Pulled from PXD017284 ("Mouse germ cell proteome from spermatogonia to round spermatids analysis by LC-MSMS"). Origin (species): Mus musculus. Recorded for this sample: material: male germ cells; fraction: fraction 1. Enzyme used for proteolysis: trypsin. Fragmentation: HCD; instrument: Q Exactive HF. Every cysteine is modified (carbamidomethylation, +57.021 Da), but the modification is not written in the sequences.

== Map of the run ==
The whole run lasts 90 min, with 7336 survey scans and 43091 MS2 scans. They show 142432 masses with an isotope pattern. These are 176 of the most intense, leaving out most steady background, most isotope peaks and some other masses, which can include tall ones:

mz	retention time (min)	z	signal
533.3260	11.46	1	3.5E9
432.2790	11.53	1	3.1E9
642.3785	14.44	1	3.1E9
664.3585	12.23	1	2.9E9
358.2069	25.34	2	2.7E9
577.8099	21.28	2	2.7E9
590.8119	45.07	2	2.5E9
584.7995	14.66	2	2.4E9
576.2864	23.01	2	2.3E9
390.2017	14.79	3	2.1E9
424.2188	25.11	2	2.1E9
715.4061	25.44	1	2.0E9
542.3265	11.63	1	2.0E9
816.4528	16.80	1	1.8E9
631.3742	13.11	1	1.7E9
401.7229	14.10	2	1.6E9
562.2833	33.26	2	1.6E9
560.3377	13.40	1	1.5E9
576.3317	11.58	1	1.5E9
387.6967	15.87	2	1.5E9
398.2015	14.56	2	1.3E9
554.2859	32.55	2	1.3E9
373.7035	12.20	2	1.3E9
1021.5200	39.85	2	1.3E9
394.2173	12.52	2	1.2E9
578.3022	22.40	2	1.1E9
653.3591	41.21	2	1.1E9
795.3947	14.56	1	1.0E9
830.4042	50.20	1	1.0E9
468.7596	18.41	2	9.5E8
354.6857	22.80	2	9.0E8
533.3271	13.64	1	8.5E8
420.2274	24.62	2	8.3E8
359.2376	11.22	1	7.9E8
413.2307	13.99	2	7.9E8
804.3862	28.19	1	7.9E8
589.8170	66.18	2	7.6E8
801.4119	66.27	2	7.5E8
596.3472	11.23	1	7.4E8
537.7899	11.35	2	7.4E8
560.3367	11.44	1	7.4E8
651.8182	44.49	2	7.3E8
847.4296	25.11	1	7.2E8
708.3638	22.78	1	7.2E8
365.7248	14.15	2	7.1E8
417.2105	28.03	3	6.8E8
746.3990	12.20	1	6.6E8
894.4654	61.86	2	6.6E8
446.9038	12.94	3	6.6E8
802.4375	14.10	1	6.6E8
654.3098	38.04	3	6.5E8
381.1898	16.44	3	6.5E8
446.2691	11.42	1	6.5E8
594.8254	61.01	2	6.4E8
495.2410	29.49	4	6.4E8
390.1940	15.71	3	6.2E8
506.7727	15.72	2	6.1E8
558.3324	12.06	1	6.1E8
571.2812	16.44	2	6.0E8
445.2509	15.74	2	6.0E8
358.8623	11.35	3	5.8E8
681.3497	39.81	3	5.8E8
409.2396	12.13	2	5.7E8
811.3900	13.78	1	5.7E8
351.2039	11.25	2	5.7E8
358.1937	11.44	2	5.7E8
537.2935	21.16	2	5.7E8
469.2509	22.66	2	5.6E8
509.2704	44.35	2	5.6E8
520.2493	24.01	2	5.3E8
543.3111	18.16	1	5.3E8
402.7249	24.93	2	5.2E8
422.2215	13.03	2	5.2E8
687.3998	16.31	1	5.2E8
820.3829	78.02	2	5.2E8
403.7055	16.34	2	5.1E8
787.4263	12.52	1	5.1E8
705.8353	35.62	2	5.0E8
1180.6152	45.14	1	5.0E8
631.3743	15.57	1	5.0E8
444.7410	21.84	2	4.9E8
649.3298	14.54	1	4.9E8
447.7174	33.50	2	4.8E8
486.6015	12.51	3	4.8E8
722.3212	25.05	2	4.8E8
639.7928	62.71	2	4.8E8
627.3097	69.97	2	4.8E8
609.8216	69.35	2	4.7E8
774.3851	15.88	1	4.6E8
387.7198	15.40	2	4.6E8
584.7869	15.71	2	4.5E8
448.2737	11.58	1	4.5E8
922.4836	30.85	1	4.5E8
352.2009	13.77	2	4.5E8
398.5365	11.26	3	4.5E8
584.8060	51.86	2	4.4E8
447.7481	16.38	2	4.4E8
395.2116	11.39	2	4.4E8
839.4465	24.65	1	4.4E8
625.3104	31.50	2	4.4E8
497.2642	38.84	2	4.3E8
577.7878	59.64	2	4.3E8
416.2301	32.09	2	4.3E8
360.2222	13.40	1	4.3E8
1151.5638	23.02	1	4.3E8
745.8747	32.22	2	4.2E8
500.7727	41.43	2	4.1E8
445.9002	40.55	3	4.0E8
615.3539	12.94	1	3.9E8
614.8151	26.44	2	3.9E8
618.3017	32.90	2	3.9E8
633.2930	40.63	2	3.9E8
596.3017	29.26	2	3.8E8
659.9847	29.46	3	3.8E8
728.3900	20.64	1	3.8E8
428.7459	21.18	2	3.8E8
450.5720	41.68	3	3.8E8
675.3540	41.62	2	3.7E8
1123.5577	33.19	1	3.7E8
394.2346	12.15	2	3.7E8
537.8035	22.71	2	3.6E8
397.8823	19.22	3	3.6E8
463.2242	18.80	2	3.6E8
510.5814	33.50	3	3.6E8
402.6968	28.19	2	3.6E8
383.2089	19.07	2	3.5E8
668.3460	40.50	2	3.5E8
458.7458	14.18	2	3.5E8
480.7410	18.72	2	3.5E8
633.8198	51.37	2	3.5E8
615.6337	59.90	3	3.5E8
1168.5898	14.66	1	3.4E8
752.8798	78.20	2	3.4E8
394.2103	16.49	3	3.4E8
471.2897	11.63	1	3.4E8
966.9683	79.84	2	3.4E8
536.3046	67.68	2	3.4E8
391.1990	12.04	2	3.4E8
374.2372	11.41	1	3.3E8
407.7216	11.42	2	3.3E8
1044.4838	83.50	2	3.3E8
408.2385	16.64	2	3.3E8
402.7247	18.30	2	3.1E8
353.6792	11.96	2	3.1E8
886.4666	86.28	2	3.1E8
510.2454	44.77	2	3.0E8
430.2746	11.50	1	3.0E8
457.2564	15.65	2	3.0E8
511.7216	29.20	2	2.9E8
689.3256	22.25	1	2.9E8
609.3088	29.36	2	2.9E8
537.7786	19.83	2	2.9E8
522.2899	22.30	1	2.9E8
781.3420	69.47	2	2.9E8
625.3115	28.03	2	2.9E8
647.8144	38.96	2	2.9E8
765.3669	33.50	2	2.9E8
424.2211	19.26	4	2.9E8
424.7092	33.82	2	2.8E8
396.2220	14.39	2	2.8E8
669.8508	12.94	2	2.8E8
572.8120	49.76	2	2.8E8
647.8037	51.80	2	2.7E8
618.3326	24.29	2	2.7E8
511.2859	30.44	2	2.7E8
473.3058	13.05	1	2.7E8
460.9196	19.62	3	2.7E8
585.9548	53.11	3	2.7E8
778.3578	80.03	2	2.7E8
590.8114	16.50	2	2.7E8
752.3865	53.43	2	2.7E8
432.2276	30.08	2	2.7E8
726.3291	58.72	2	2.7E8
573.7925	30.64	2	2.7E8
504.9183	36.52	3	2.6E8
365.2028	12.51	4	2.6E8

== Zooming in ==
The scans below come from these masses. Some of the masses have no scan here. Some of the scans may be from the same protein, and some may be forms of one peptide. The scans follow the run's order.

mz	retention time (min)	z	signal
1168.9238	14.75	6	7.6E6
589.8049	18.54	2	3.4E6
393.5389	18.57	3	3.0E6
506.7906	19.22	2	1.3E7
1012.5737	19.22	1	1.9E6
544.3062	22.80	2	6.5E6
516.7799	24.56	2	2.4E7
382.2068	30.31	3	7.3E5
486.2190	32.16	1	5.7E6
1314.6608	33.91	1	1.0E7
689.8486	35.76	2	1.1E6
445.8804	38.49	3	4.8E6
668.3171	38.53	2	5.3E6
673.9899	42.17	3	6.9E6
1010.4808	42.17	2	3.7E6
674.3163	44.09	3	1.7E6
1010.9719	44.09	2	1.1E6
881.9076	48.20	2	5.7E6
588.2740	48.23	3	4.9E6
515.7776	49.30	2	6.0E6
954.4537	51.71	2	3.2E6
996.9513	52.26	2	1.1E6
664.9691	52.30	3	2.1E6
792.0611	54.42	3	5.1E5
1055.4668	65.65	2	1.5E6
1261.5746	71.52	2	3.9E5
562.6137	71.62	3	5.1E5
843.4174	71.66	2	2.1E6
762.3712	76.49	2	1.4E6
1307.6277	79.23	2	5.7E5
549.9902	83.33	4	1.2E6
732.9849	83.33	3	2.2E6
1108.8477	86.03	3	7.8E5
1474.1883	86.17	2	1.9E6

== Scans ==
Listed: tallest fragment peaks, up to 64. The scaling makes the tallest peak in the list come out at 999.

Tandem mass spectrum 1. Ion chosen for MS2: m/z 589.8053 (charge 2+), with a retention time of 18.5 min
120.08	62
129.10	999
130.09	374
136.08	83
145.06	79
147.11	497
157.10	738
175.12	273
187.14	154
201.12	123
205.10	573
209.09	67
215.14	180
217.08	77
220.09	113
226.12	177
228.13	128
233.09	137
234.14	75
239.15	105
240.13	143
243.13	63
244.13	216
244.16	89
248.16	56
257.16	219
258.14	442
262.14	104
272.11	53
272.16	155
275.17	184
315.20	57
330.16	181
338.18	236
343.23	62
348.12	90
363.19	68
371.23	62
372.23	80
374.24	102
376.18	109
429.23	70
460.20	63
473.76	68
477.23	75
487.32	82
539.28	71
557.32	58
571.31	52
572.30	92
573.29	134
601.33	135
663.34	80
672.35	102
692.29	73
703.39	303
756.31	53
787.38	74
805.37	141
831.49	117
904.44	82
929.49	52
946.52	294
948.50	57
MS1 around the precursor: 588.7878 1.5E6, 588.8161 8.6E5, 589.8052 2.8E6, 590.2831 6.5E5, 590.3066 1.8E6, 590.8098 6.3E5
Peak labels:
* 147.11 = y1+
* 275.17 = y2+
* 374.24 = y3+
* 487.32 = y4+
* 703.39 = y6+
* 831.49 = y7+
* 946.52 = y8+
* 473.76 = y8++
* 539.28 = y9++
* 233.09 = b2+
* 348.12 = b3+
* 692.29 = b6+
* 805.37 = b7+
* 904.44 = b8+
* 129.10 = y1-H2O+
* 130.09 = y1-NH3+
* 257.16 = y2-H2O+
* 258.14 = y2-NH3+
* 929.49 = y8-NH3+
* 205.10 = a2+
* 330.16 = internal SEL
* 429.23 = internal SELV
* 460.20 = internal DKSE
Interpretation: TMDKSELVQK
Estimated confidence: 99%
Protein: 14-3-3 protein beta/alpha (Ywhab, Q9CQV8)

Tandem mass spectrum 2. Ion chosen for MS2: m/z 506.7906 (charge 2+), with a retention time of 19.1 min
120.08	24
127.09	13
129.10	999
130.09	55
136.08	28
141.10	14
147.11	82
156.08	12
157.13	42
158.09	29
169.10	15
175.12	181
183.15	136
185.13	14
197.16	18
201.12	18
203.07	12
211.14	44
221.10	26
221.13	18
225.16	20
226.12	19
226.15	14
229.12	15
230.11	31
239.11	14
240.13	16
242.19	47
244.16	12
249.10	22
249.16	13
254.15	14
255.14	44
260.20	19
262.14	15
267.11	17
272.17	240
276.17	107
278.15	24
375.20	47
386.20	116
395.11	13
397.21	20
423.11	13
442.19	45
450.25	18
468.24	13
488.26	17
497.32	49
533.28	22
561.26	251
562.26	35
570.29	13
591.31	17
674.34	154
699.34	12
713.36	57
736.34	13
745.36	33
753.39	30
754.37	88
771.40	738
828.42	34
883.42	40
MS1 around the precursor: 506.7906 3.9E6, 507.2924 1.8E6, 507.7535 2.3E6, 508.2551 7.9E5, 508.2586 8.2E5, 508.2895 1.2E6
Peak labels:
* 175.12 = y1+
* 375.20 = y3+
* 561.26 = y5+
* 674.34 = y6+
* 771.40 = y7+
* 386.20 = y7++
* 450.25 = y8++
* 242.19 = b2+
* 158.09 = y1-NH3+
* 753.39 = y7-H2O+
* 754.37 = y7-NH3+
* 225.16 = b2-NH3+
* 397.21 = internal PLGE
* 468.24 = internal PLGEA
Interpretation: LKPLGEAER
Estimated confidence: 99%
Protein: Neurolysin, mitochondrial (Nln, Q91YP2)

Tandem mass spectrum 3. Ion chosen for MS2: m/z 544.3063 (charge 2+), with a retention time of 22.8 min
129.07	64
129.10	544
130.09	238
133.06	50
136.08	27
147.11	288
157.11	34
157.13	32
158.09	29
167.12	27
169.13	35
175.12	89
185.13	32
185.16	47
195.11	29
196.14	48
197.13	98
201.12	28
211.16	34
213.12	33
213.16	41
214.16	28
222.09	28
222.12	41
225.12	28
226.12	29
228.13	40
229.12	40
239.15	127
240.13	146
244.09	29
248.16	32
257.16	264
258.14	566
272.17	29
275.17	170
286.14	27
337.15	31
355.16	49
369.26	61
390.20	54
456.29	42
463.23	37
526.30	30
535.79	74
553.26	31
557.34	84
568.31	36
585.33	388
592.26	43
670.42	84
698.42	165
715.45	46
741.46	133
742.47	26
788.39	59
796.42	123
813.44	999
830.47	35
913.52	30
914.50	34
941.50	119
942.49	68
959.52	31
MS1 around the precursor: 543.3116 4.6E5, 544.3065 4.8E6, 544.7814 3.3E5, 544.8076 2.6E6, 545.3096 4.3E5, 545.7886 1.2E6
Peak labels:
* 147.11 = y1+
* 275.17 = y2+
* 390.20 = y3+
* 369.26 = b3+
* 456.29 = b4+
* 585.33 = b5+
* 698.42 = b6+
* 813.44 = b7+
* 941.50 = b8+
* 129.10 = y1-H2O+
* 130.09 = y1-NH3+
* 257.16 = y2-H2O+
* 258.14 = y2-NH3+
* 239.15 = b2-NH3+
* 568.31 = b5-NH3+
* 796.42 = b7-NH3+
* 557.34 = a5+
* 670.42 = a6+
* 535.79 = p-NH3++
* 185.16 = internal VL-CO
* 201.12 = internal LS
* 213.16 = internal VL
* 229.12 = internal LD
* 244.09 = internal DQ
Interpretation: RVLSELDQK
Estimated confidence: 99%
Protein: Tyrosine-protein phosphatase non-receptor type 23 (Ptpn23, Q6PB44)

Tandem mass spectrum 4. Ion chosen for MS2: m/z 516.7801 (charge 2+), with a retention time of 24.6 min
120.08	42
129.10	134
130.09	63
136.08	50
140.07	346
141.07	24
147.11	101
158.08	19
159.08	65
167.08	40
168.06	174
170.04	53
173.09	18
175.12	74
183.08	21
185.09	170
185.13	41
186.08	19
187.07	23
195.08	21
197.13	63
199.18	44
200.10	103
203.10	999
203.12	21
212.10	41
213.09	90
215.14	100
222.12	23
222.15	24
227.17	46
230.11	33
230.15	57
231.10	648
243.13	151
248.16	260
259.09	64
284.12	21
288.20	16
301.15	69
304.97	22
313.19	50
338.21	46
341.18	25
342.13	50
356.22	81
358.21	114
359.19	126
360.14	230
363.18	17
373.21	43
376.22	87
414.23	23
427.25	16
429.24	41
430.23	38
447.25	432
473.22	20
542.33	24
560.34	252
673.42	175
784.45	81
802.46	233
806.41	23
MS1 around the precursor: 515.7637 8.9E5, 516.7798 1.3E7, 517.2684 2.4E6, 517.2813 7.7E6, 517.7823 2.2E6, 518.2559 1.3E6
Peak labels:
* 147.11 = y1+
* 248.16 = y2+
* 376.22 = y3+
* 447.25 = y4+
* 560.34 = y5+
* 673.42 = y6+
* 802.46 = y7+
* 231.10 = b2+
* 360.14 = b3+
* 473.22 = b4+
* 129.10 = y1-H2O+
* 130.09 = y1-NH3+
* 230.15 = y2-H2O+
* 358.21 = y3-H2O+
* 359.19 = y3-NH3+
* 429.24 = y4-H2O+
* 430.23 = y4-NH3+
* 542.33 = y5-H2O+
* 784.45 = y7-H2O+
* 213.09 = b2-H2O+
* 342.13 = b3-H2O+
* 203.10 = a2+
* 185.13 = internal IA
* 199.18 = internal LI-CO
* 200.10 = internal AQ
* 212.10 = internal QT-H2O
* 215.14 = internal EL-CO
* 227.17 = internal LI
* 230.11 = internal QT
* 243.13 = internal EL
* 259.09 = internal EE
* 301.15 = internal AQT
* 313.19 = internal IAQ
* 338.21 = internal ELI-H2O
* 356.22 = internal ELI
* 414.23 = internal IAQT
* 427.25 = internal ELIA
Interpretation: TEELIAQTK
Estimated confidence: 99%
Protein: Neurolysin, mitochondrial (Nln, Q91YP2)

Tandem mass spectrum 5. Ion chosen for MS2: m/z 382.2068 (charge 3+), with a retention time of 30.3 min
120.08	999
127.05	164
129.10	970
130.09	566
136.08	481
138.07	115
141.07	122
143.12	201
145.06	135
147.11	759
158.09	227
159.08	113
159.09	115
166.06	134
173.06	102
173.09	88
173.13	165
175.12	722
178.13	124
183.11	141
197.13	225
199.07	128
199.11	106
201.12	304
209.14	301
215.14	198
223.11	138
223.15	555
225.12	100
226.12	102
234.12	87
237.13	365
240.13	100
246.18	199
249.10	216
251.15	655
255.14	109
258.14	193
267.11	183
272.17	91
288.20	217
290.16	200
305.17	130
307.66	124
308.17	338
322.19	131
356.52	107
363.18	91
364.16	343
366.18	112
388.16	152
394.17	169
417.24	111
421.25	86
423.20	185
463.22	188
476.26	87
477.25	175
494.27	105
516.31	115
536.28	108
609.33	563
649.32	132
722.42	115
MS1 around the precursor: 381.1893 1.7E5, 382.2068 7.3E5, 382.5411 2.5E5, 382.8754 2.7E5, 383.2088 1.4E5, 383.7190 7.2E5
Peak labels:
* 147.11 = y1+
* 246.18 = y2+
* 609.33 = y5+
* 305.17 = y5++
* 722.42 = y6+
* 173.06 = b2+
* 423.20 = b4+
* 536.28 = b5+
* 129.10 = y1-H2O+
* 130.09 = y1-NH3+
* 494.27 = y4-H2O+
* 145.06 = a2+
* 258.14 = a3+
* 308.17 = internal GLH
* 364.16 = internal PEH
* 366.18 = internal EHV
* 421.25 = internal GLHL
* 477.25 = internal HLPE
Interpretation: N(deam)GLHLPEHVK
Estimated confidence: 95%
Protein: Neurolysin, mitochondrial (Nln, Q91YP2)

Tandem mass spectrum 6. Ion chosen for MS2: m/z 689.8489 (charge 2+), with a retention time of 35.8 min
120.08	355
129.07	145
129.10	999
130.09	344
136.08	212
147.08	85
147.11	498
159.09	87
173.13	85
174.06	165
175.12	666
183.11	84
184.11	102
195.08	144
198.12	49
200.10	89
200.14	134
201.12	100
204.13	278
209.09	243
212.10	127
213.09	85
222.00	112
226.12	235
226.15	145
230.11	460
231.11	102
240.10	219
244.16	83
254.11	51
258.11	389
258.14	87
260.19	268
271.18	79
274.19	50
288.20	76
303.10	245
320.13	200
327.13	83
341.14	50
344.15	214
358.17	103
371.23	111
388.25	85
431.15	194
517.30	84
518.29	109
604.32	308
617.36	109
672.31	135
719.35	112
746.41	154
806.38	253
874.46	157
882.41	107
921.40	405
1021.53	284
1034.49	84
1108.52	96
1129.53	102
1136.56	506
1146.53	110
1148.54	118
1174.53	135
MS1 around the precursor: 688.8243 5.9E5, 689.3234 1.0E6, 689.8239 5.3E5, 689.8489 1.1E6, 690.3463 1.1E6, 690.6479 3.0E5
Peak labels:
* 175.12 = y1+
* 518.29 = y4+
* 617.36 = y5+
* 746.41 = y6+
* 874.46 = y7+
* 1021.53 = y8+
* 1136.56 = y9+
* 358.17 = b3+
* 226.12 = b2-NH3+
* 341.14 = b3-NH3+
* 120.08 = imm F
Interpretation: NKDFQEVTLER
Estimated confidence: 98%
Protein: Cytosolic iron-sulfur assembly component 3 (Ciao3, Q7TMW6)

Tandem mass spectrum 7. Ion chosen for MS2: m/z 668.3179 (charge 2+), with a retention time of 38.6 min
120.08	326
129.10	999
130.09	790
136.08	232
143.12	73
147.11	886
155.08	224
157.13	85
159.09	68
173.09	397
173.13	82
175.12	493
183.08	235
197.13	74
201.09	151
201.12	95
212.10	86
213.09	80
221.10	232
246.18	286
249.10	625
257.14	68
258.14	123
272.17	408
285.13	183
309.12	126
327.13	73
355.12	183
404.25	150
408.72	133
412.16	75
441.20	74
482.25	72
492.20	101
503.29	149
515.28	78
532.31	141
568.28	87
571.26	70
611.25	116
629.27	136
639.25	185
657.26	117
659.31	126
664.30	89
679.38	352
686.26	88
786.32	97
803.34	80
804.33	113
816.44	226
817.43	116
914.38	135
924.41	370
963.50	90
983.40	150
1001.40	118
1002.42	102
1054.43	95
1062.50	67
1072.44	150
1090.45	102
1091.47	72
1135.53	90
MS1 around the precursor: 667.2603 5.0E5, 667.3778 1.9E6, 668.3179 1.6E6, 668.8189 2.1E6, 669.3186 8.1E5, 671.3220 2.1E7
Peak labels:
* 147.11 = y1+
* 246.18 = y2+
* 404.25 = y4+
* 532.31 = y5+
* 679.38 = y6+
* 816.44 = y7+
* 408.72 = y7++
* 963.50 = y8+
* 482.25 = y8++
* 1135.53 = y10+
* 568.28 = y10++
* 201.09 = b2+
* 657.26 = b6+
* 804.33 = b7+
* 1090.45 = b10+
* 129.10 = y1-H2O+
* 130.09 = y1-NH3+
* 515.28 = y5-NH3+
* 183.08 = b2-H2O+
* 355.12 = b4-H2O+
* 639.25 = b6-H2O+
* 786.32 = b7-H2O+
* 914.38 = b8-H2O+
* 1001.40 = b9-H2O+
* 1072.44 = b10-H2O+
* 173.09 = a2+
* 629.27 = a6+
* 659.31 = p-H2O++
* 257.14 = internal FH-CO
* 258.14 = internal SAV
* 285.13 = internal FH
* 120.08 = imm F
Interpretation: EAGDFHFQSAVK
Estimated confidence: 99%
Protein: Tyrosine-protein phosphatase non-receptor type 23 (Ptpn23, Q6PB44)

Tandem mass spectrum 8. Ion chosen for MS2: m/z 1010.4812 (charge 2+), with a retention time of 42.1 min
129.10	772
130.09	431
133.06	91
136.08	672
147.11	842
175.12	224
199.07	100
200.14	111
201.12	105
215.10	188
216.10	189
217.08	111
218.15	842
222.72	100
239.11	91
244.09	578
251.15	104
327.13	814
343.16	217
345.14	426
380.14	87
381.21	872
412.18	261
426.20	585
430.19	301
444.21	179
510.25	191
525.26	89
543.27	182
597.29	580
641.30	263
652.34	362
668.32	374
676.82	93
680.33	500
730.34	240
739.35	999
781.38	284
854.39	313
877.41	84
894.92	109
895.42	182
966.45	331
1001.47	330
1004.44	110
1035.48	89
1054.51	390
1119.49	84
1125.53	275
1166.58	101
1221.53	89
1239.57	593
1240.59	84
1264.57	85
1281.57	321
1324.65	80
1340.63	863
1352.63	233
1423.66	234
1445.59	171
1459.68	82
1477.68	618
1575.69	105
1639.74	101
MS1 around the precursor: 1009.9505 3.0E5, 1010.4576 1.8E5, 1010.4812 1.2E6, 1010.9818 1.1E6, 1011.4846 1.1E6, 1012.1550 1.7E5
Peak labels:
* 147.11 = y1+
* 218.15 = y2+
* 381.21 = y3+
* 510.25 = y4+
* 597.29 = y5+
* 668.32 = y6+
* 739.35 = y7+
* 854.39 = y8+
* 1054.51 = y10+
* 1125.53 = y11+
* 1239.57 = y12+
* 1340.63 = y13+
* 1477.68 = y14+
* 215.10 = b2+
* 343.16 = b3+
* 430.19 = b4+
* 543.27 = b5+
* 680.33 = b6+
* 781.38 = b7+
* 895.42 = b8+
* 966.45 = b9+
* 1166.58 = b11+
* 641.30 = b12++
* 1352.63 = b13+
* 676.82 = b13++
* 1423.66 = b14+
* 1639.74 = b16+
* 129.10 = y1-H2O+
* 130.09 = y1-NH3+
* 200.14 = y2-H2O+
* 201.12 = y2-NH3+
* 1459.68 = y14-H2O+
* 730.34 = y14-H2O++
* 894.92 = y17-NH3++
* 412.18 = b4-H2O+
* 525.26 = b5-H2O+
* 877.41 = b8-H2O+
* 1035.48 = b10-H2O+
* 1264.57 = b12-NH3+
* 652.34 = a6+
* 1001.47 = p-H2O++
* 199.07 = internal SE-H2O
* 216.10 = internal QS
* 217.08 = internal SE
* 239.11 = internal HT
* 244.09 = internal DQ
* 251.15 = internal LH
* 345.14 = internal DAAS
* 380.14 = internal SEY
* 444.21 = internal DQSL
* 136.08 = imm Y
Interpretation: VDQSLHTNASLDAASEYAK
Estimated confidence: 99%
Protein: Neurolysin, mitochondrial (Nln, Q91YP2)

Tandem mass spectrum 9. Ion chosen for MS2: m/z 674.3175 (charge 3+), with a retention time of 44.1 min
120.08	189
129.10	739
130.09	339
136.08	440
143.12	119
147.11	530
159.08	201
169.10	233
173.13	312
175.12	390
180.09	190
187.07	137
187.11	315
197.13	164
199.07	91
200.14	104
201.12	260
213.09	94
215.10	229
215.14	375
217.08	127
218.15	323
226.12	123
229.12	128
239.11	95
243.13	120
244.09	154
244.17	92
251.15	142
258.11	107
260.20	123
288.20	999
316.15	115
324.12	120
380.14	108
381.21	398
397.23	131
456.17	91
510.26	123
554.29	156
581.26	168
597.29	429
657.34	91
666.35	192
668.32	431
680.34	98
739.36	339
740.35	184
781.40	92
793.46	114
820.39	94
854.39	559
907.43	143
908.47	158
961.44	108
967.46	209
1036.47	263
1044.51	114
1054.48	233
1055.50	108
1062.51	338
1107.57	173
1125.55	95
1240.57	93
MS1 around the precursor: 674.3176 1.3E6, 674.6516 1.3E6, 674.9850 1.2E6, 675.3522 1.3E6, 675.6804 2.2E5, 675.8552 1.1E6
Relative to scan 8, this peptide measures about 0.98 Da heavier. Shared peaks include scan 8's y2+, y3+, y4+, y5+, y6+, y7+, y8+ and y11+. Moved by the same mass: that scan's y12+ to 1240.57.
Peak labels:
* 147.11 = y1+
* 218.15 = y2+
* 381.21 = y3+
* 510.26 = y4+
* 597.29 = y5+
* 668.32 = y6+
* 739.36 = y7+
* 854.39 = y8+
* 1125.55 = y11+
* 1240.57 = y12+
* 961.44 = y18++
* 215.10 = b2+
* 680.34 = b6+
* 781.40 = b7+
* 967.46 = b9+
* 1054.48 = b10+
* 129.10 = y1-H2O+
* 130.09 = y1-NH3+
* 200.14 = y2-H2O+
* 201.12 = y2-NH3+
* 1036.47 = b10-H2O+
* 187.11 = a2+
* 159.08 = internal AS
* 187.07 = internal N(deam)A
* 199.07 = internal TN(deam)-H2O
* 217.08 = internal TN(deam)
* 229.12 = internal LD
* 239.11 = internal HT
* 244.09 = internal DQ
* 251.15 = internal LH
* 258.11 = internal DAA
* 316.15 = internal SLD
* 380.14 = internal SEY
* 136.08 = imm Y
Interpretation: VDQSLHTN(deam)ASLDAASEYAK
Estimated confidence: 95%
Protein: Neurolysin, mitochondrial (Nln, Q91YP2)

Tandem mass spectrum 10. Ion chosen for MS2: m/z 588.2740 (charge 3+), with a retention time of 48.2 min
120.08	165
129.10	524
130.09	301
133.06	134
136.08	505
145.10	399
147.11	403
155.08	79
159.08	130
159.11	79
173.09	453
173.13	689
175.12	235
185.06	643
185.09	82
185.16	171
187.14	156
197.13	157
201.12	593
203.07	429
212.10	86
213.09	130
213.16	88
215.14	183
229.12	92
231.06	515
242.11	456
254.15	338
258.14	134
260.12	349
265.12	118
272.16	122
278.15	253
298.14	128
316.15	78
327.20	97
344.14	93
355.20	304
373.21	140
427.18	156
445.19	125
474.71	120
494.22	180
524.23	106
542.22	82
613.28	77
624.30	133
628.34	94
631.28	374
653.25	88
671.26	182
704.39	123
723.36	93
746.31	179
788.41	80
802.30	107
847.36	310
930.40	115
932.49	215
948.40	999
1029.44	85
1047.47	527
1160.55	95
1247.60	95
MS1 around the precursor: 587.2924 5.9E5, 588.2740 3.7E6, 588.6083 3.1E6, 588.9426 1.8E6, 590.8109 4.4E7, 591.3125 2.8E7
Peak labels:
* 147.11 = y1+
* 278.15 = y2+
* 494.22 = y4+
* 631.28 = y5+
* 316.15 = y5++
* 746.31 = y6+
* 847.36 = y7+
* 948.40 = y8+
* 474.71 = y8++
* 1047.47 = y9+
* 1160.55 = y10+
* 1247.60 = y11+
* 624.30 = y11++
* 231.06 = b2+
* 344.14 = b3+
* 445.19 = b4+
* 129.10 = y1-H2O+
* 130.09 = y1-NH3+
* 613.28 = y5-H2O+
* 930.40 = y8-H2O+
* 427.18 = b4-H2O+
* 203.07 = a2+
* 242.11 = internal TAS-H2O
* 254.15 = internal ASL-H2O
* 260.12 = internal TAS
* 272.16 = internal ASL
Interpretation: DDITASLVTTDHSEMK
Estimated confidence: 99%
Protein: Tyrosine-protein phosphatase non-receptor type 23 (Ptpn23, Q6PB44)

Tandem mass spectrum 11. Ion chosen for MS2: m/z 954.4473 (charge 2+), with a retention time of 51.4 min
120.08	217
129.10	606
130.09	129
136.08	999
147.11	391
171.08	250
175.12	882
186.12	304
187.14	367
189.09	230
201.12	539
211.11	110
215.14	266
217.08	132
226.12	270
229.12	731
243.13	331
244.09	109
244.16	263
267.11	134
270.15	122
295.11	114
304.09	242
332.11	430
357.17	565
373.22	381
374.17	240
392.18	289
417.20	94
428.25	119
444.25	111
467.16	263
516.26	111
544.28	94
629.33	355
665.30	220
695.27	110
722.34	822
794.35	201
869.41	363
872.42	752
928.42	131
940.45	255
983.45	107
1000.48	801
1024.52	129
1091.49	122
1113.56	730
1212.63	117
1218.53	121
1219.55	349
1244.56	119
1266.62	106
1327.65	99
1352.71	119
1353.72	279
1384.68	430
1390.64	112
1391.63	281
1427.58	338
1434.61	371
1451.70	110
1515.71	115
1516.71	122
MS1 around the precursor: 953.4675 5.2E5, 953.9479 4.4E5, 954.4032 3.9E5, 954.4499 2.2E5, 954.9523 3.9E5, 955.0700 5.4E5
Peak labels: none
Interpretation: no reliable match

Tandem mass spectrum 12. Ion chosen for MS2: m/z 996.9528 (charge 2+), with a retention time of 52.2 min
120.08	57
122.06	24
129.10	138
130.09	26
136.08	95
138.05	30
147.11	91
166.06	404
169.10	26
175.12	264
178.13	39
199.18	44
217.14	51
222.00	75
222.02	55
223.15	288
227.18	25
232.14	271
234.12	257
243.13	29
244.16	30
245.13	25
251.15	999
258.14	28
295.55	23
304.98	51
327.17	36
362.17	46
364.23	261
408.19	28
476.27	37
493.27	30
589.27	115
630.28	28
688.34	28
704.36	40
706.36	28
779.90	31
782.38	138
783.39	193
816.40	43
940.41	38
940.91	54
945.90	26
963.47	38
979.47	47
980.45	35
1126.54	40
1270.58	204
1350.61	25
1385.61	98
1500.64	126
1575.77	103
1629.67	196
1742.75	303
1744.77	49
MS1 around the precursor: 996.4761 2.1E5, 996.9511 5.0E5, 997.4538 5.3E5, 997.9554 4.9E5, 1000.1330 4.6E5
Peak labels:
* 175.12 = y1+
* 232.14 = y2+
* 589.27 = y5+
* 688.34 = y6+
* 816.40 = y7+
* 963.47 = y8+
* 1126.54 = y9+
* 1270.58 = y11+
* 1385.61 = y12+
* 1500.64 = y13+
* 1629.67 = y14+
* 1742.75 = y15+
* 940.41 = y16++
* 251.15 = b2+
* 364.23 = b3+
* 493.27 = b4+
* 1744.77 = b15-NH3+
* 223.15 = a2+
* 243.13 = internal IE
* 120.08 = imm F
* 136.08 = imm Y
* 940.91 = y16++ iso1
Interpretation: IHIEDDGSYFQVNQDGR
Estimated confidence: 99%
Protein: Cytosolic iron-sulfur assembly component 3 (Ciao3, Q7TMW6)

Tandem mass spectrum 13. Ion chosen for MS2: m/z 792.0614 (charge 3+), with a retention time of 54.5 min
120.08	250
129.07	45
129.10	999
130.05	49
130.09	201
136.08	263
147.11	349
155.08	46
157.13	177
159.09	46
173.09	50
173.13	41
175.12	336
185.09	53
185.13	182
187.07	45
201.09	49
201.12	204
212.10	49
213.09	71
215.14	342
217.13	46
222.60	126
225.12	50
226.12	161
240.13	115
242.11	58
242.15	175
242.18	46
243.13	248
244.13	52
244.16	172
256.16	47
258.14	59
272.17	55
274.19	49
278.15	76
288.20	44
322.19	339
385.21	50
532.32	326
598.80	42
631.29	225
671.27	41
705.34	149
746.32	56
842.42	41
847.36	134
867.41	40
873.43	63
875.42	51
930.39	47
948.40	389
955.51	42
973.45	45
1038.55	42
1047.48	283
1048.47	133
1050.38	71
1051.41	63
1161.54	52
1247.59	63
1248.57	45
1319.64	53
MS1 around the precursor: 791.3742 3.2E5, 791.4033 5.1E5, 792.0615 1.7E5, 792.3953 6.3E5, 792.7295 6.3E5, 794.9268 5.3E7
Compared with scan 10, this peptide measures about 611.36 Da heavier. The peaks in common include scan 10's y1+, y2+, y5+, y6+, y7+, y8+, y9+ and y11+. Shifted by that mass: scan 10's b2+ to 842.42 (b7+ here), b3+ to 955.51 (b8+ here).
Peak labels:
* 147.11 = y1+
* 278.15 = y2+
* 631.29 = y5+
* 746.32 = y6+
* 847.36 = y7+
* 948.40 = y8+
* 1047.48 = y9+
* 1247.59 = y11+
* 243.13 = b2+
* 842.42 = b7+
* 955.51 = b8+
* 129.10 = y1-H2O+
* 130.09 = y1-NH3+
* 930.39 = y8-H2O+
* 225.12 = b2-H2O+
* 1038.55 = b9-H2O+
* 598.80 = b11-H2O++
* 215.14 = a2+
Interpretation: ELIQKDDITASLVTTDHSEMK
Estimated confidence: 99%
Protein: Tyrosine-protein phosphatase non-receptor type 23 (Ptpn23, Q6PB44)

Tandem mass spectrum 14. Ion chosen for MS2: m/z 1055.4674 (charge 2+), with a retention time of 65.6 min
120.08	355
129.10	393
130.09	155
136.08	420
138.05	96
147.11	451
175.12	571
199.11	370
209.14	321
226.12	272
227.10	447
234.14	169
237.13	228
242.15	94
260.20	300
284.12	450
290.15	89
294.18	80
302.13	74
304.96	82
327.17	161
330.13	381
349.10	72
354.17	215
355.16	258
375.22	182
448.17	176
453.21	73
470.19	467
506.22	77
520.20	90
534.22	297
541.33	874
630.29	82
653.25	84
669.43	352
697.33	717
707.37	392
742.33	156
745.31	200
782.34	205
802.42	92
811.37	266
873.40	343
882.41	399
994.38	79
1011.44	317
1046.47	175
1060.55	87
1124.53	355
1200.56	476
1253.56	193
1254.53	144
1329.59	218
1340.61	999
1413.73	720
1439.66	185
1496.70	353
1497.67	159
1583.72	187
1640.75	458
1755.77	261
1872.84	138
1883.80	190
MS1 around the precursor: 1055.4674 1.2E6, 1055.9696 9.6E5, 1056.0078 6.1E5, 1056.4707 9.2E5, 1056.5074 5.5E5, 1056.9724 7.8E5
Peak labels:
* 175.12 = y1+
* 290.15 = y2+
* 453.21 = y3+
* 697.33 = y5+
* 811.37 = y6+
* 882.41 = y7+
* 1011.44 = y8+
* 1124.53 = y9+
* 1253.56 = y10+
* 1340.61 = y11+
* 1439.66 = y12+
* 1496.70 = y13+
* 1583.72 = y14+
* 1640.75 = y15+
* 1755.77 = y16+
* 227.10 = b2+
* 284.12 = b3+
* 355.16 = b4+
* 470.19 = b5+
* 653.25 = b8-H2O+
* 199.11 = a2+
* 327.17 = a4+
* 1046.47 = p-H2O++
* 120.08 = imm F
* 136.08 = imm Y
Interpretation: PEGADGSGVSELEANPFYDR
Estimated confidence: 99%
Protein: ATP synthase mitochondrial F1 complex assembly factor 1 (Atpaf1, Q811I0)

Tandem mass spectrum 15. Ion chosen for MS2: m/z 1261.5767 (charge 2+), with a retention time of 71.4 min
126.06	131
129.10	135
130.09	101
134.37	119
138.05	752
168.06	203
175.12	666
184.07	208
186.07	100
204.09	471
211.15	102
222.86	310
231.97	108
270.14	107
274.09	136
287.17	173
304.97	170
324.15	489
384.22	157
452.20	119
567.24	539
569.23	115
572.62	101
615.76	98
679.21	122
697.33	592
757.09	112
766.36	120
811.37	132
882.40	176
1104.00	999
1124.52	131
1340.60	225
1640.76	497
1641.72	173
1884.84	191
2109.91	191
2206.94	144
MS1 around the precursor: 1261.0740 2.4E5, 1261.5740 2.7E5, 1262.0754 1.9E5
Peak labels:
* 175.12 = y1+
* 697.33 = y5+
* 811.37 = y6+
* 882.40 = y7+
* 1124.52 = y9+
* 1340.60 = y11+
* 1640.76 = y15+
* 2109.91 = y20+
* 2206.94 = y21+
* 1104.00 = y21++
* 766.36 = b9+
* 184.07 = b3-H2O+
* 211.15 = internal LP
* 324.15 = internal PPE
* 567.24 = internal PPEGAD
Interpretation: GSGLPPEGADGSGVSELEANPFYDR via the M+1 peak
Estimated confidence: 90%
Protein: ATP synthase mitochondrial F1 complex assembly factor 1 (Atpaf1, Q811I0)

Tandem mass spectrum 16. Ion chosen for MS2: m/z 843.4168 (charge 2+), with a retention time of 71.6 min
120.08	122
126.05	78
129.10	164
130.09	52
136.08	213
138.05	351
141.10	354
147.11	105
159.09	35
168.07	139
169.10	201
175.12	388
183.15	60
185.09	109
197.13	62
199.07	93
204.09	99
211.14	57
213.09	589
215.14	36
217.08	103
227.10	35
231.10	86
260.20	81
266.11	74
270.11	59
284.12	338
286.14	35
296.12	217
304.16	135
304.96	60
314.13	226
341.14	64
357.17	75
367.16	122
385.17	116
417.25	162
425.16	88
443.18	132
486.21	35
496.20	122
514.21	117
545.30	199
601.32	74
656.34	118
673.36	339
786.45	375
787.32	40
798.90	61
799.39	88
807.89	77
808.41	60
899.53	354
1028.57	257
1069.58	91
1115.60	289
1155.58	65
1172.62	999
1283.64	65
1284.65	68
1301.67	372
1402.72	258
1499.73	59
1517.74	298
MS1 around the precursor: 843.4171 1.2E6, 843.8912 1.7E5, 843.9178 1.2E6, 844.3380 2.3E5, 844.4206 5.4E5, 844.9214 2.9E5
Peak labels:
* 175.12 = y1+
* 304.16 = y2+
* 417.25 = y3+
* 545.30 = y4+
* 673.36 = y5+
* 786.45 = y6+
* 899.53 = y7+
* 1028.57 = y8+
* 1115.60 = y9+
* 1172.62 = y10+
* 1301.67 = y11+
* 1402.72 = y12+
* 1517.74 = y13+
* 807.89 = y14++
* 169.10 = b2+
* 284.12 = b3+
* 385.17 = b4+
* 514.21 = b5+
* 787.32 = b8+
* 656.34 = y5-NH3+
* 1155.58 = y10-NH3+
* 1284.65 = y11-NH3+
* 1499.73 = y13-H2O+
* 798.90 = y14-H2O++
* 799.39 = y14-NH3++
* 266.11 = b3-H2O+
* 367.16 = b4-H2O+
* 496.20 = b5-H2O+
* 141.10 = a2+
* 357.17 = a4+
* 185.09 = internal PD-CO
* 199.07 = internal DT-H2O
* 213.09 = internal PD
* 217.08 = internal DT
* 231.10 = internal TE
* 296.12 = internal PDT-H2O
* 314.13 = internal PDT
* 443.18 = internal PDTE
Interpretation: APDTEGSELLQQLER
Estimated confidence: 99%
Protein: Cytosolic iron-sulfur assembly component 3 (Ciao3, Q7TMW6)

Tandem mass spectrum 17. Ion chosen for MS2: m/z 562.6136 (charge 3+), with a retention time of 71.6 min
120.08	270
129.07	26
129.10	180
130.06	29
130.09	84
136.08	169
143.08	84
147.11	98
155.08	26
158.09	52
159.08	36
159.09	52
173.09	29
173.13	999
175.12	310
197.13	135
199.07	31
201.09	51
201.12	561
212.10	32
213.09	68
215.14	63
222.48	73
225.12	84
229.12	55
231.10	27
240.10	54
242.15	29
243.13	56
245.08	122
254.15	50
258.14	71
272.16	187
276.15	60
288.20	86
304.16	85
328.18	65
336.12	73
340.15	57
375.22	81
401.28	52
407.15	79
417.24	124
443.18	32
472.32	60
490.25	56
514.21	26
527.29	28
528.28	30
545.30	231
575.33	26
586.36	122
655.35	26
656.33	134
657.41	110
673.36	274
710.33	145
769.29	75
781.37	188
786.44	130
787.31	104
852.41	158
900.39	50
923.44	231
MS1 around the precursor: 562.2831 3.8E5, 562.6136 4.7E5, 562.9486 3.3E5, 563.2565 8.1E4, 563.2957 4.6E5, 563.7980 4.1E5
Same neutral mass as scan 16, in a different charge state and at about the same time. Shared peaks include scan 16's b5+, b8+, y1+, y2+, y3+, y4+, y5+ and y6+.
Peak labels:
* 175.12 = y1+
* 304.16 = y2+
* 417.24 = y3+
* 545.30 = y4+
* 673.36 = y5+
* 786.44 = y6+
* 514.21 = b5+
* 787.31 = b8+
* 900.39 = b9+
* 158.09 = y1-NH3+
* 527.29 = y4-H2O+
* 528.28 = y4-NH3+
* 655.35 = y5-H2O+
* 656.33 = y5-NH3+
* 328.18 = y5-H2O++
* 769.29 = b8-H2O+
* 443.18 = internal PDTE
Interpretation: APDTEGSELLQQLER
Estimated confidence: 99%
Protein: Cytosolic iron-sulfur assembly component 3 (Ciao3, Q7TMW6)

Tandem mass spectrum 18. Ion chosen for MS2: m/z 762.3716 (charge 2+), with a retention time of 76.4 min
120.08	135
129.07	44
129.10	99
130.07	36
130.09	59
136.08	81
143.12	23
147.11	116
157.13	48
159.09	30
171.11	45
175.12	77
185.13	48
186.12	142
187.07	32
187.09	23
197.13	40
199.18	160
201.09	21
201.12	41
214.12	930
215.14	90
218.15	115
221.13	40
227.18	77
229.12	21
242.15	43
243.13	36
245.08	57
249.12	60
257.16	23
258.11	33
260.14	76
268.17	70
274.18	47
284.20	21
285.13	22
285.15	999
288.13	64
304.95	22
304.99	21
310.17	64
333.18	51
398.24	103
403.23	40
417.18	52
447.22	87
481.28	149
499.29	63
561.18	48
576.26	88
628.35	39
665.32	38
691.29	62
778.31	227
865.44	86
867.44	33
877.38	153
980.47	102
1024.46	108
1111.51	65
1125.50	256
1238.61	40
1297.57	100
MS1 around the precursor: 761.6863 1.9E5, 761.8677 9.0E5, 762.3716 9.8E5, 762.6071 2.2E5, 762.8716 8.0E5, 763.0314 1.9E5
Peak labels:
* 175.12 = y1+
* 274.18 = y2+
* 403.23 = y3+
* 665.32 = y5+
* 865.44 = y7+
* 980.47 = y8+
* 1111.51 = y9+
* 1297.57 = y11+
* 227.18 = b2+
* 284.20 = b3+
* 257.16 = y2-NH3+
* 199.18 = a2+
* 120.08 = imm F
Interpretation: LIGEMN(deam)SLFDEVR
Estimated confidence: 95%
Protein: Syntaxin-18 (Stx18, Q8VDS8)

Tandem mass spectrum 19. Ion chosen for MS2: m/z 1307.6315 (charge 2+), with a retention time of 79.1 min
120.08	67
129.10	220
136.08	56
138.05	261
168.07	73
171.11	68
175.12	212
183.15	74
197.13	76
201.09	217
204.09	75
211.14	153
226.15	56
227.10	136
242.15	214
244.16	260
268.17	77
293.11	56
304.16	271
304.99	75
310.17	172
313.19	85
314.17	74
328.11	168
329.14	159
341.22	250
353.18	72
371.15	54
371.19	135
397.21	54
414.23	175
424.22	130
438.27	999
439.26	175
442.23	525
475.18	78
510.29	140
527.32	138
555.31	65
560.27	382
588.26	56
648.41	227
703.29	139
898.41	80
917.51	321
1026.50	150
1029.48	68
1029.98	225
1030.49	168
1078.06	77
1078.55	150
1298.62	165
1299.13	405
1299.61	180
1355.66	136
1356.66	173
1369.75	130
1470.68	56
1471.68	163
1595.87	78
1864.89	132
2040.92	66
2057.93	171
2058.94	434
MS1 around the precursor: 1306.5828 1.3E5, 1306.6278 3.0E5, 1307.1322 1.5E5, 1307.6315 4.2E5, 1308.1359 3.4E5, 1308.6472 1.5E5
Peak labels:
* 310.17 = y2+
* 438.27 = y3+
* 898.41 = y7+
* 1026.50 = y8+
* 1355.66 = y11+
* 1470.68 = y12+
* 2057.93 = y17+
* 201.09 = b2+
* 314.17 = b3+
* 371.19 = b4+
* 442.23 = b5+
* 555.31 = b6+
* 1029.48 = b10+
* 1030.49 = b19++
* 129.10 = y1-H2O+
* 2040.92 = y17-NH3+
* 353.18 = b4-H2O+
* 424.22 = b5-H2O+
* 414.23 = a5+
* 527.32 = a6+
* 242.15 = internal LGA
* 328.11 = internal PDD
* 475.18 = internal PDDF
* 588.26 = internal PDDFI
* 703.29 = internal PDDFID
* 120.08 = imm F
* 136.08 = imm Y
* 1356.66 = y11+ iso1
* 1471.68 = y12+ iso1
* 2058.94 = y17+ iso1
Interpretation: AELGALPDDFIDSLEKTDEDKYK via the M+2 peak
Estimated confidence: 99%
Protein: Neurolysin, mitochondrial (Nln, Q91YP2)

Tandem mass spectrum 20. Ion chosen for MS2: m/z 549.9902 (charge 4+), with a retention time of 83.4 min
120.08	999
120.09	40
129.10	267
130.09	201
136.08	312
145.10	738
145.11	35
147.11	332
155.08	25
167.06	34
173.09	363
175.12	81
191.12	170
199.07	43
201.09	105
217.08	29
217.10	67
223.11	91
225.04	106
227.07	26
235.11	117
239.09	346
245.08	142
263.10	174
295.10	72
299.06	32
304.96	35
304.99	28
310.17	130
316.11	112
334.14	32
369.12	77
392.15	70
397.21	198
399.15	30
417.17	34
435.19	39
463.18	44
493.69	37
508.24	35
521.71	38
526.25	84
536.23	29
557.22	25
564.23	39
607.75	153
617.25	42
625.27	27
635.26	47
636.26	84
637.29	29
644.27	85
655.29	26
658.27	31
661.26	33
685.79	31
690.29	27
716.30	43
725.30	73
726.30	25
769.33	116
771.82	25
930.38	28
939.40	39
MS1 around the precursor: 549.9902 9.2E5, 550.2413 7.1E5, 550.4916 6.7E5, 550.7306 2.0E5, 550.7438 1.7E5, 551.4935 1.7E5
Peak labels:
* 147.11 = y1+
* 310.17 = y2+
* 397.21 = y3+
* 526.25 = y4+
* 655.29 = y5+
* 769.33 = y6+
* 625.27 = y10++
* 725.30 = y12++
* 939.40 = y16++
* 173.09 = b2+
* 435.19 = b4+
* 564.23 = b5+
* 635.26 = b6+
* 129.10 = y1-H2O+
* 130.09 = y1-NH3+
* 508.24 = y4-H2O+
* 716.30 = y12-H2O++
* 930.38 = y16-H2O++
* 155.08 = b2-H2O+
* 617.25 = b6-H2O+
* 145.10 = a2+
* 536.23 = a5+
* 201.09 = internal EA
* 227.07 = internal DE-H2O
* 235.11 = internal FD-CO
* 245.08 = internal DE
* 263.10 = internal FD
* 316.11 = internal DEA
* 334.14 = internal AFD
* 392.15 = internal FDE
* 463.18 = internal AFDE
* 120.08 = imm F
* 136.08 = imm Y
Interpretation: TAFDEAIAELDTLNEESYK, carrying a calcium ion in place of two protons (+37.947 Da) at an undetermined site
Estimated confidence: 90%
Protein: 14-3-3 protein beta/alpha (Ywhab, Q9CQV8)

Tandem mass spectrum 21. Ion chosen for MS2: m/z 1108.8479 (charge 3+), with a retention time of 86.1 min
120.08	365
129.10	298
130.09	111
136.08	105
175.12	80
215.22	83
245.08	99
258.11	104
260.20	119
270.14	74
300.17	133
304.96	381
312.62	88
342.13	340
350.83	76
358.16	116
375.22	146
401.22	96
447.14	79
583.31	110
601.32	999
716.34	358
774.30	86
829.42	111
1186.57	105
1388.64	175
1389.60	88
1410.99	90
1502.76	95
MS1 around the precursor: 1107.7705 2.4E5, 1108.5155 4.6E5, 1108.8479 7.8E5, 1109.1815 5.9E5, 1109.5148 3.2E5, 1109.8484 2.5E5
Peak labels:
* 260.20 = y2+
* 375.22 = y3+
* 601.32 = y5+
* 716.34 = y6+
* 829.42 = y7+
* 1186.57 = y10+
* 1388.64 = y12+
* 300.17 = b2+
* 401.22 = b3+
* 129.10 = y1-H2O+
* 130.09 = y1-NH3+
* 583.31 = y5-H2O+
* 245.08 = internal ED
* 342.13 = internal DPE
* 447.14 = internal EDDS
Interpretation: LWTLSANDM(ox)EDDSVDLIDSDELLDPEDLK via the M+2 peak
Estimated confidence: 85%
Also possible: LWTLSAN(deam)DM(ox)EDDSVDLIDSDELLDPEDLK via the M+1 peak (5%)
Protein: Anamorsin (Ciapin1, Q8WTY4)

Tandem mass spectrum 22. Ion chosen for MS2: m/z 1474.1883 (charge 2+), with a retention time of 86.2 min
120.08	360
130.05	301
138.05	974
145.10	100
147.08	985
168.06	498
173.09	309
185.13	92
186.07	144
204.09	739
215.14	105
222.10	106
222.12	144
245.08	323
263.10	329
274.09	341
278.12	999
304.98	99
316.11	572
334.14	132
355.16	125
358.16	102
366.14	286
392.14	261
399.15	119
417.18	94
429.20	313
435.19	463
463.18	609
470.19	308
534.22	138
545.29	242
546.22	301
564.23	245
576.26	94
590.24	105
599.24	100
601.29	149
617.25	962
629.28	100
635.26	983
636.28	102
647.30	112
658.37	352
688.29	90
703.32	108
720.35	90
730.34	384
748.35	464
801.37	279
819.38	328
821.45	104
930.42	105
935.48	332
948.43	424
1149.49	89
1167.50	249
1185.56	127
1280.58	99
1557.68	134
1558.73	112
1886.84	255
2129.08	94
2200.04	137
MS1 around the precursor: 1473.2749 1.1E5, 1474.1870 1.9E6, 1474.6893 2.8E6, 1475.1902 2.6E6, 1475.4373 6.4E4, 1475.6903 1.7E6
Compared with scan 20, this peptide measures about 750.43 Da heavier. Recurring here: scan 20's b2+, b4+, b5+ and b6+.
Peak labels:
* 147.08 = y1+
* 278.12 = y2+
* 935.48 = y8+
* 1185.56 = y10+
* 1557.68 = y13+
* 1886.84 = y16+
* 2200.04 = y19+
* 173.09 = b2+
* 435.19 = b4+
* 564.23 = b5+
* 635.26 = b6+
* 748.35 = b7+
* 819.38 = b8+
* 948.43 = b9+
* 130.05 = y1-NH3+
* 417.18 = b4-H2O+
* 546.22 = b5-H2O+
* 617.25 = b6-H2O+
* 730.34 = b7-H2O+
* 801.37 = b8-H2O+
* 930.42 = b9-H2O+
* 145.10 = a2+
* 720.35 = a7+
* 185.13 = internal AI
* 215.14 = internal TL
* 245.08 = internal DE
* 263.10 = internal FD
* 316.11 = internal DEA
* 334.14 = internal AFD
* 358.16 = internal ELD
* 392.14 = internal FDE
* 429.20 = internal DEAI
* 463.18 = internal AFDE
* 120.08 = imm F
Interpretation: TAFDEAIAELDTLNEESYKDSTLIMQ
Estimated confidence: 99%
Protein: 14-3-3 protein beta/alpha (Ywhab, Q9CQV8)

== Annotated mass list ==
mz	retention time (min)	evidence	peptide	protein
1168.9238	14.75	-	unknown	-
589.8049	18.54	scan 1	TMDKSELVQK	Ywhab
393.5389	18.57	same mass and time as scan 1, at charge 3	TMDKSELVQK	Ywhab
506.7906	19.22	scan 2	LKPLGEAER	Nln
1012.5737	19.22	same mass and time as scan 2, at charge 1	LKPLGEAER	Nln
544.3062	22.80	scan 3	RVLSELDQK	Ptpn23
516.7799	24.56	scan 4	TEELIAQTK	Nln
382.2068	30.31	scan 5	N(deam)GLHLPEHVK	Nln
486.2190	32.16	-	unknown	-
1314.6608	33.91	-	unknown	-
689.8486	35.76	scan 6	NKDFQEVTLER	Ciao3
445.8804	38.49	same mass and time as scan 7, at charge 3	EAGDFHFQSAVK	Ptpn23
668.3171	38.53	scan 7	EAGDFHFQSAVK	Ptpn23
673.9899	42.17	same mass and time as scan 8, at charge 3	VDQSLHTNASLDAASEYAK	Nln
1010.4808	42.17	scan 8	VDQSLHTNASLDAASEYAK	Nln
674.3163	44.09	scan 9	VDQSLHTN(deam)ASLDAASEYAK	Nln
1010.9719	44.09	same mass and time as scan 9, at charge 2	VDQSLHTN(deam)ASLDAASEYAK	Nln
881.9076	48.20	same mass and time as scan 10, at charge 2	DDITASLVTTDHSEMK	Ptpn23
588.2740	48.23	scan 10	DDITASLVTTDHSEMK	Ptpn23
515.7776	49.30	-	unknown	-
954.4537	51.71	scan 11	unknown	-
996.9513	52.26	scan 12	IHIEDDGSYFQVNQDGR	Ciao3
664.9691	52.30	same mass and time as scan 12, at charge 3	IHIEDDGSYFQVNQDGR	Ciao3
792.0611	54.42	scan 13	ELIQKDDITASLVTTDHSEMK	Ptpn23
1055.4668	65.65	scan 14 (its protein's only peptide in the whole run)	PEGADGSGVSELEANPFYDR	Atpaf1 (rests on one peptide)
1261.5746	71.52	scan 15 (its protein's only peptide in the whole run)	GSGLPPEGADGSGVSELEANPFYDR via the M+1 peak	Atpaf1 (rests on one peptide)
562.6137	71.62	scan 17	APDTEGSELLQQLER	Ciao3
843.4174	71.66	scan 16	APDTEGSELLQQLER	Ciao3
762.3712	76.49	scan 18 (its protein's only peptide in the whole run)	LIGEMN(deam)SLFDEVR	Stx18 (rests on one peptide)
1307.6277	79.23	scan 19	AELGALPDDFIDSLEKTDEDKYK via the M+2 peak	Nln
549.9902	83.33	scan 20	TAFDEAIAELDTLNEESYK, carrying a calcium ion in place of two protons (+37.947 Da) at an undetermined site	Ywhab
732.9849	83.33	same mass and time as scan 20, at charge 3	TAFDEAIAELDTLNEESYK plus a calcium ion in place of two protons (+37.947 Da), site not determined	Ywhab
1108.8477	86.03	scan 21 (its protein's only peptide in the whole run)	LWTLSANDM(ox)EDDSVDLIDSDELLDPEDLK via the M+2 peak	Ciapin1 (rests on one peptide)
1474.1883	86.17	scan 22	TAFDEAIAELDTLNEESYKDSTLIMQ	Ywhab

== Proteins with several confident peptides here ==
- Scans 1, 20 and 22: 3 peptides of 14-3-3 protein beta/alpha (Ywhab, Q9CQV8). These scans cover residues 2-11 and 196-221 of its 246 residues.
- Scans 2, 4, 5, 8, 9 and 19: 5 peptides of Neurolysin, mitochondrial (Nln, Q91YP2). These scans cover residues 61-69, 176-185, 218-240, 326-334 and 584-602 of its 704 residues.
- Scans 3, 7, 10 and 13: 4 peptides of Tyrosine-protein phosphatase non-receptor type 23 (Ptpn23, Q6PB44). These scans cover residues 16-27, 581-601 and 644-652 of its 1692 residues.
- Scans 6, 12, 16 and 17: 3 peptides of Cytosolic iron-sulfur assembly component 3 (Ciao3, Q7TMW6). These scans cover residues 41-57, 346-356 and 408-422 of its 476 residues.
- Scans 14 and 15: 2 peptides of ATP synthase mitochondrial F1 complex assembly factor 1 (Atpaf1, Q811I0). These scans cover residues 51-75 of its 324 residues.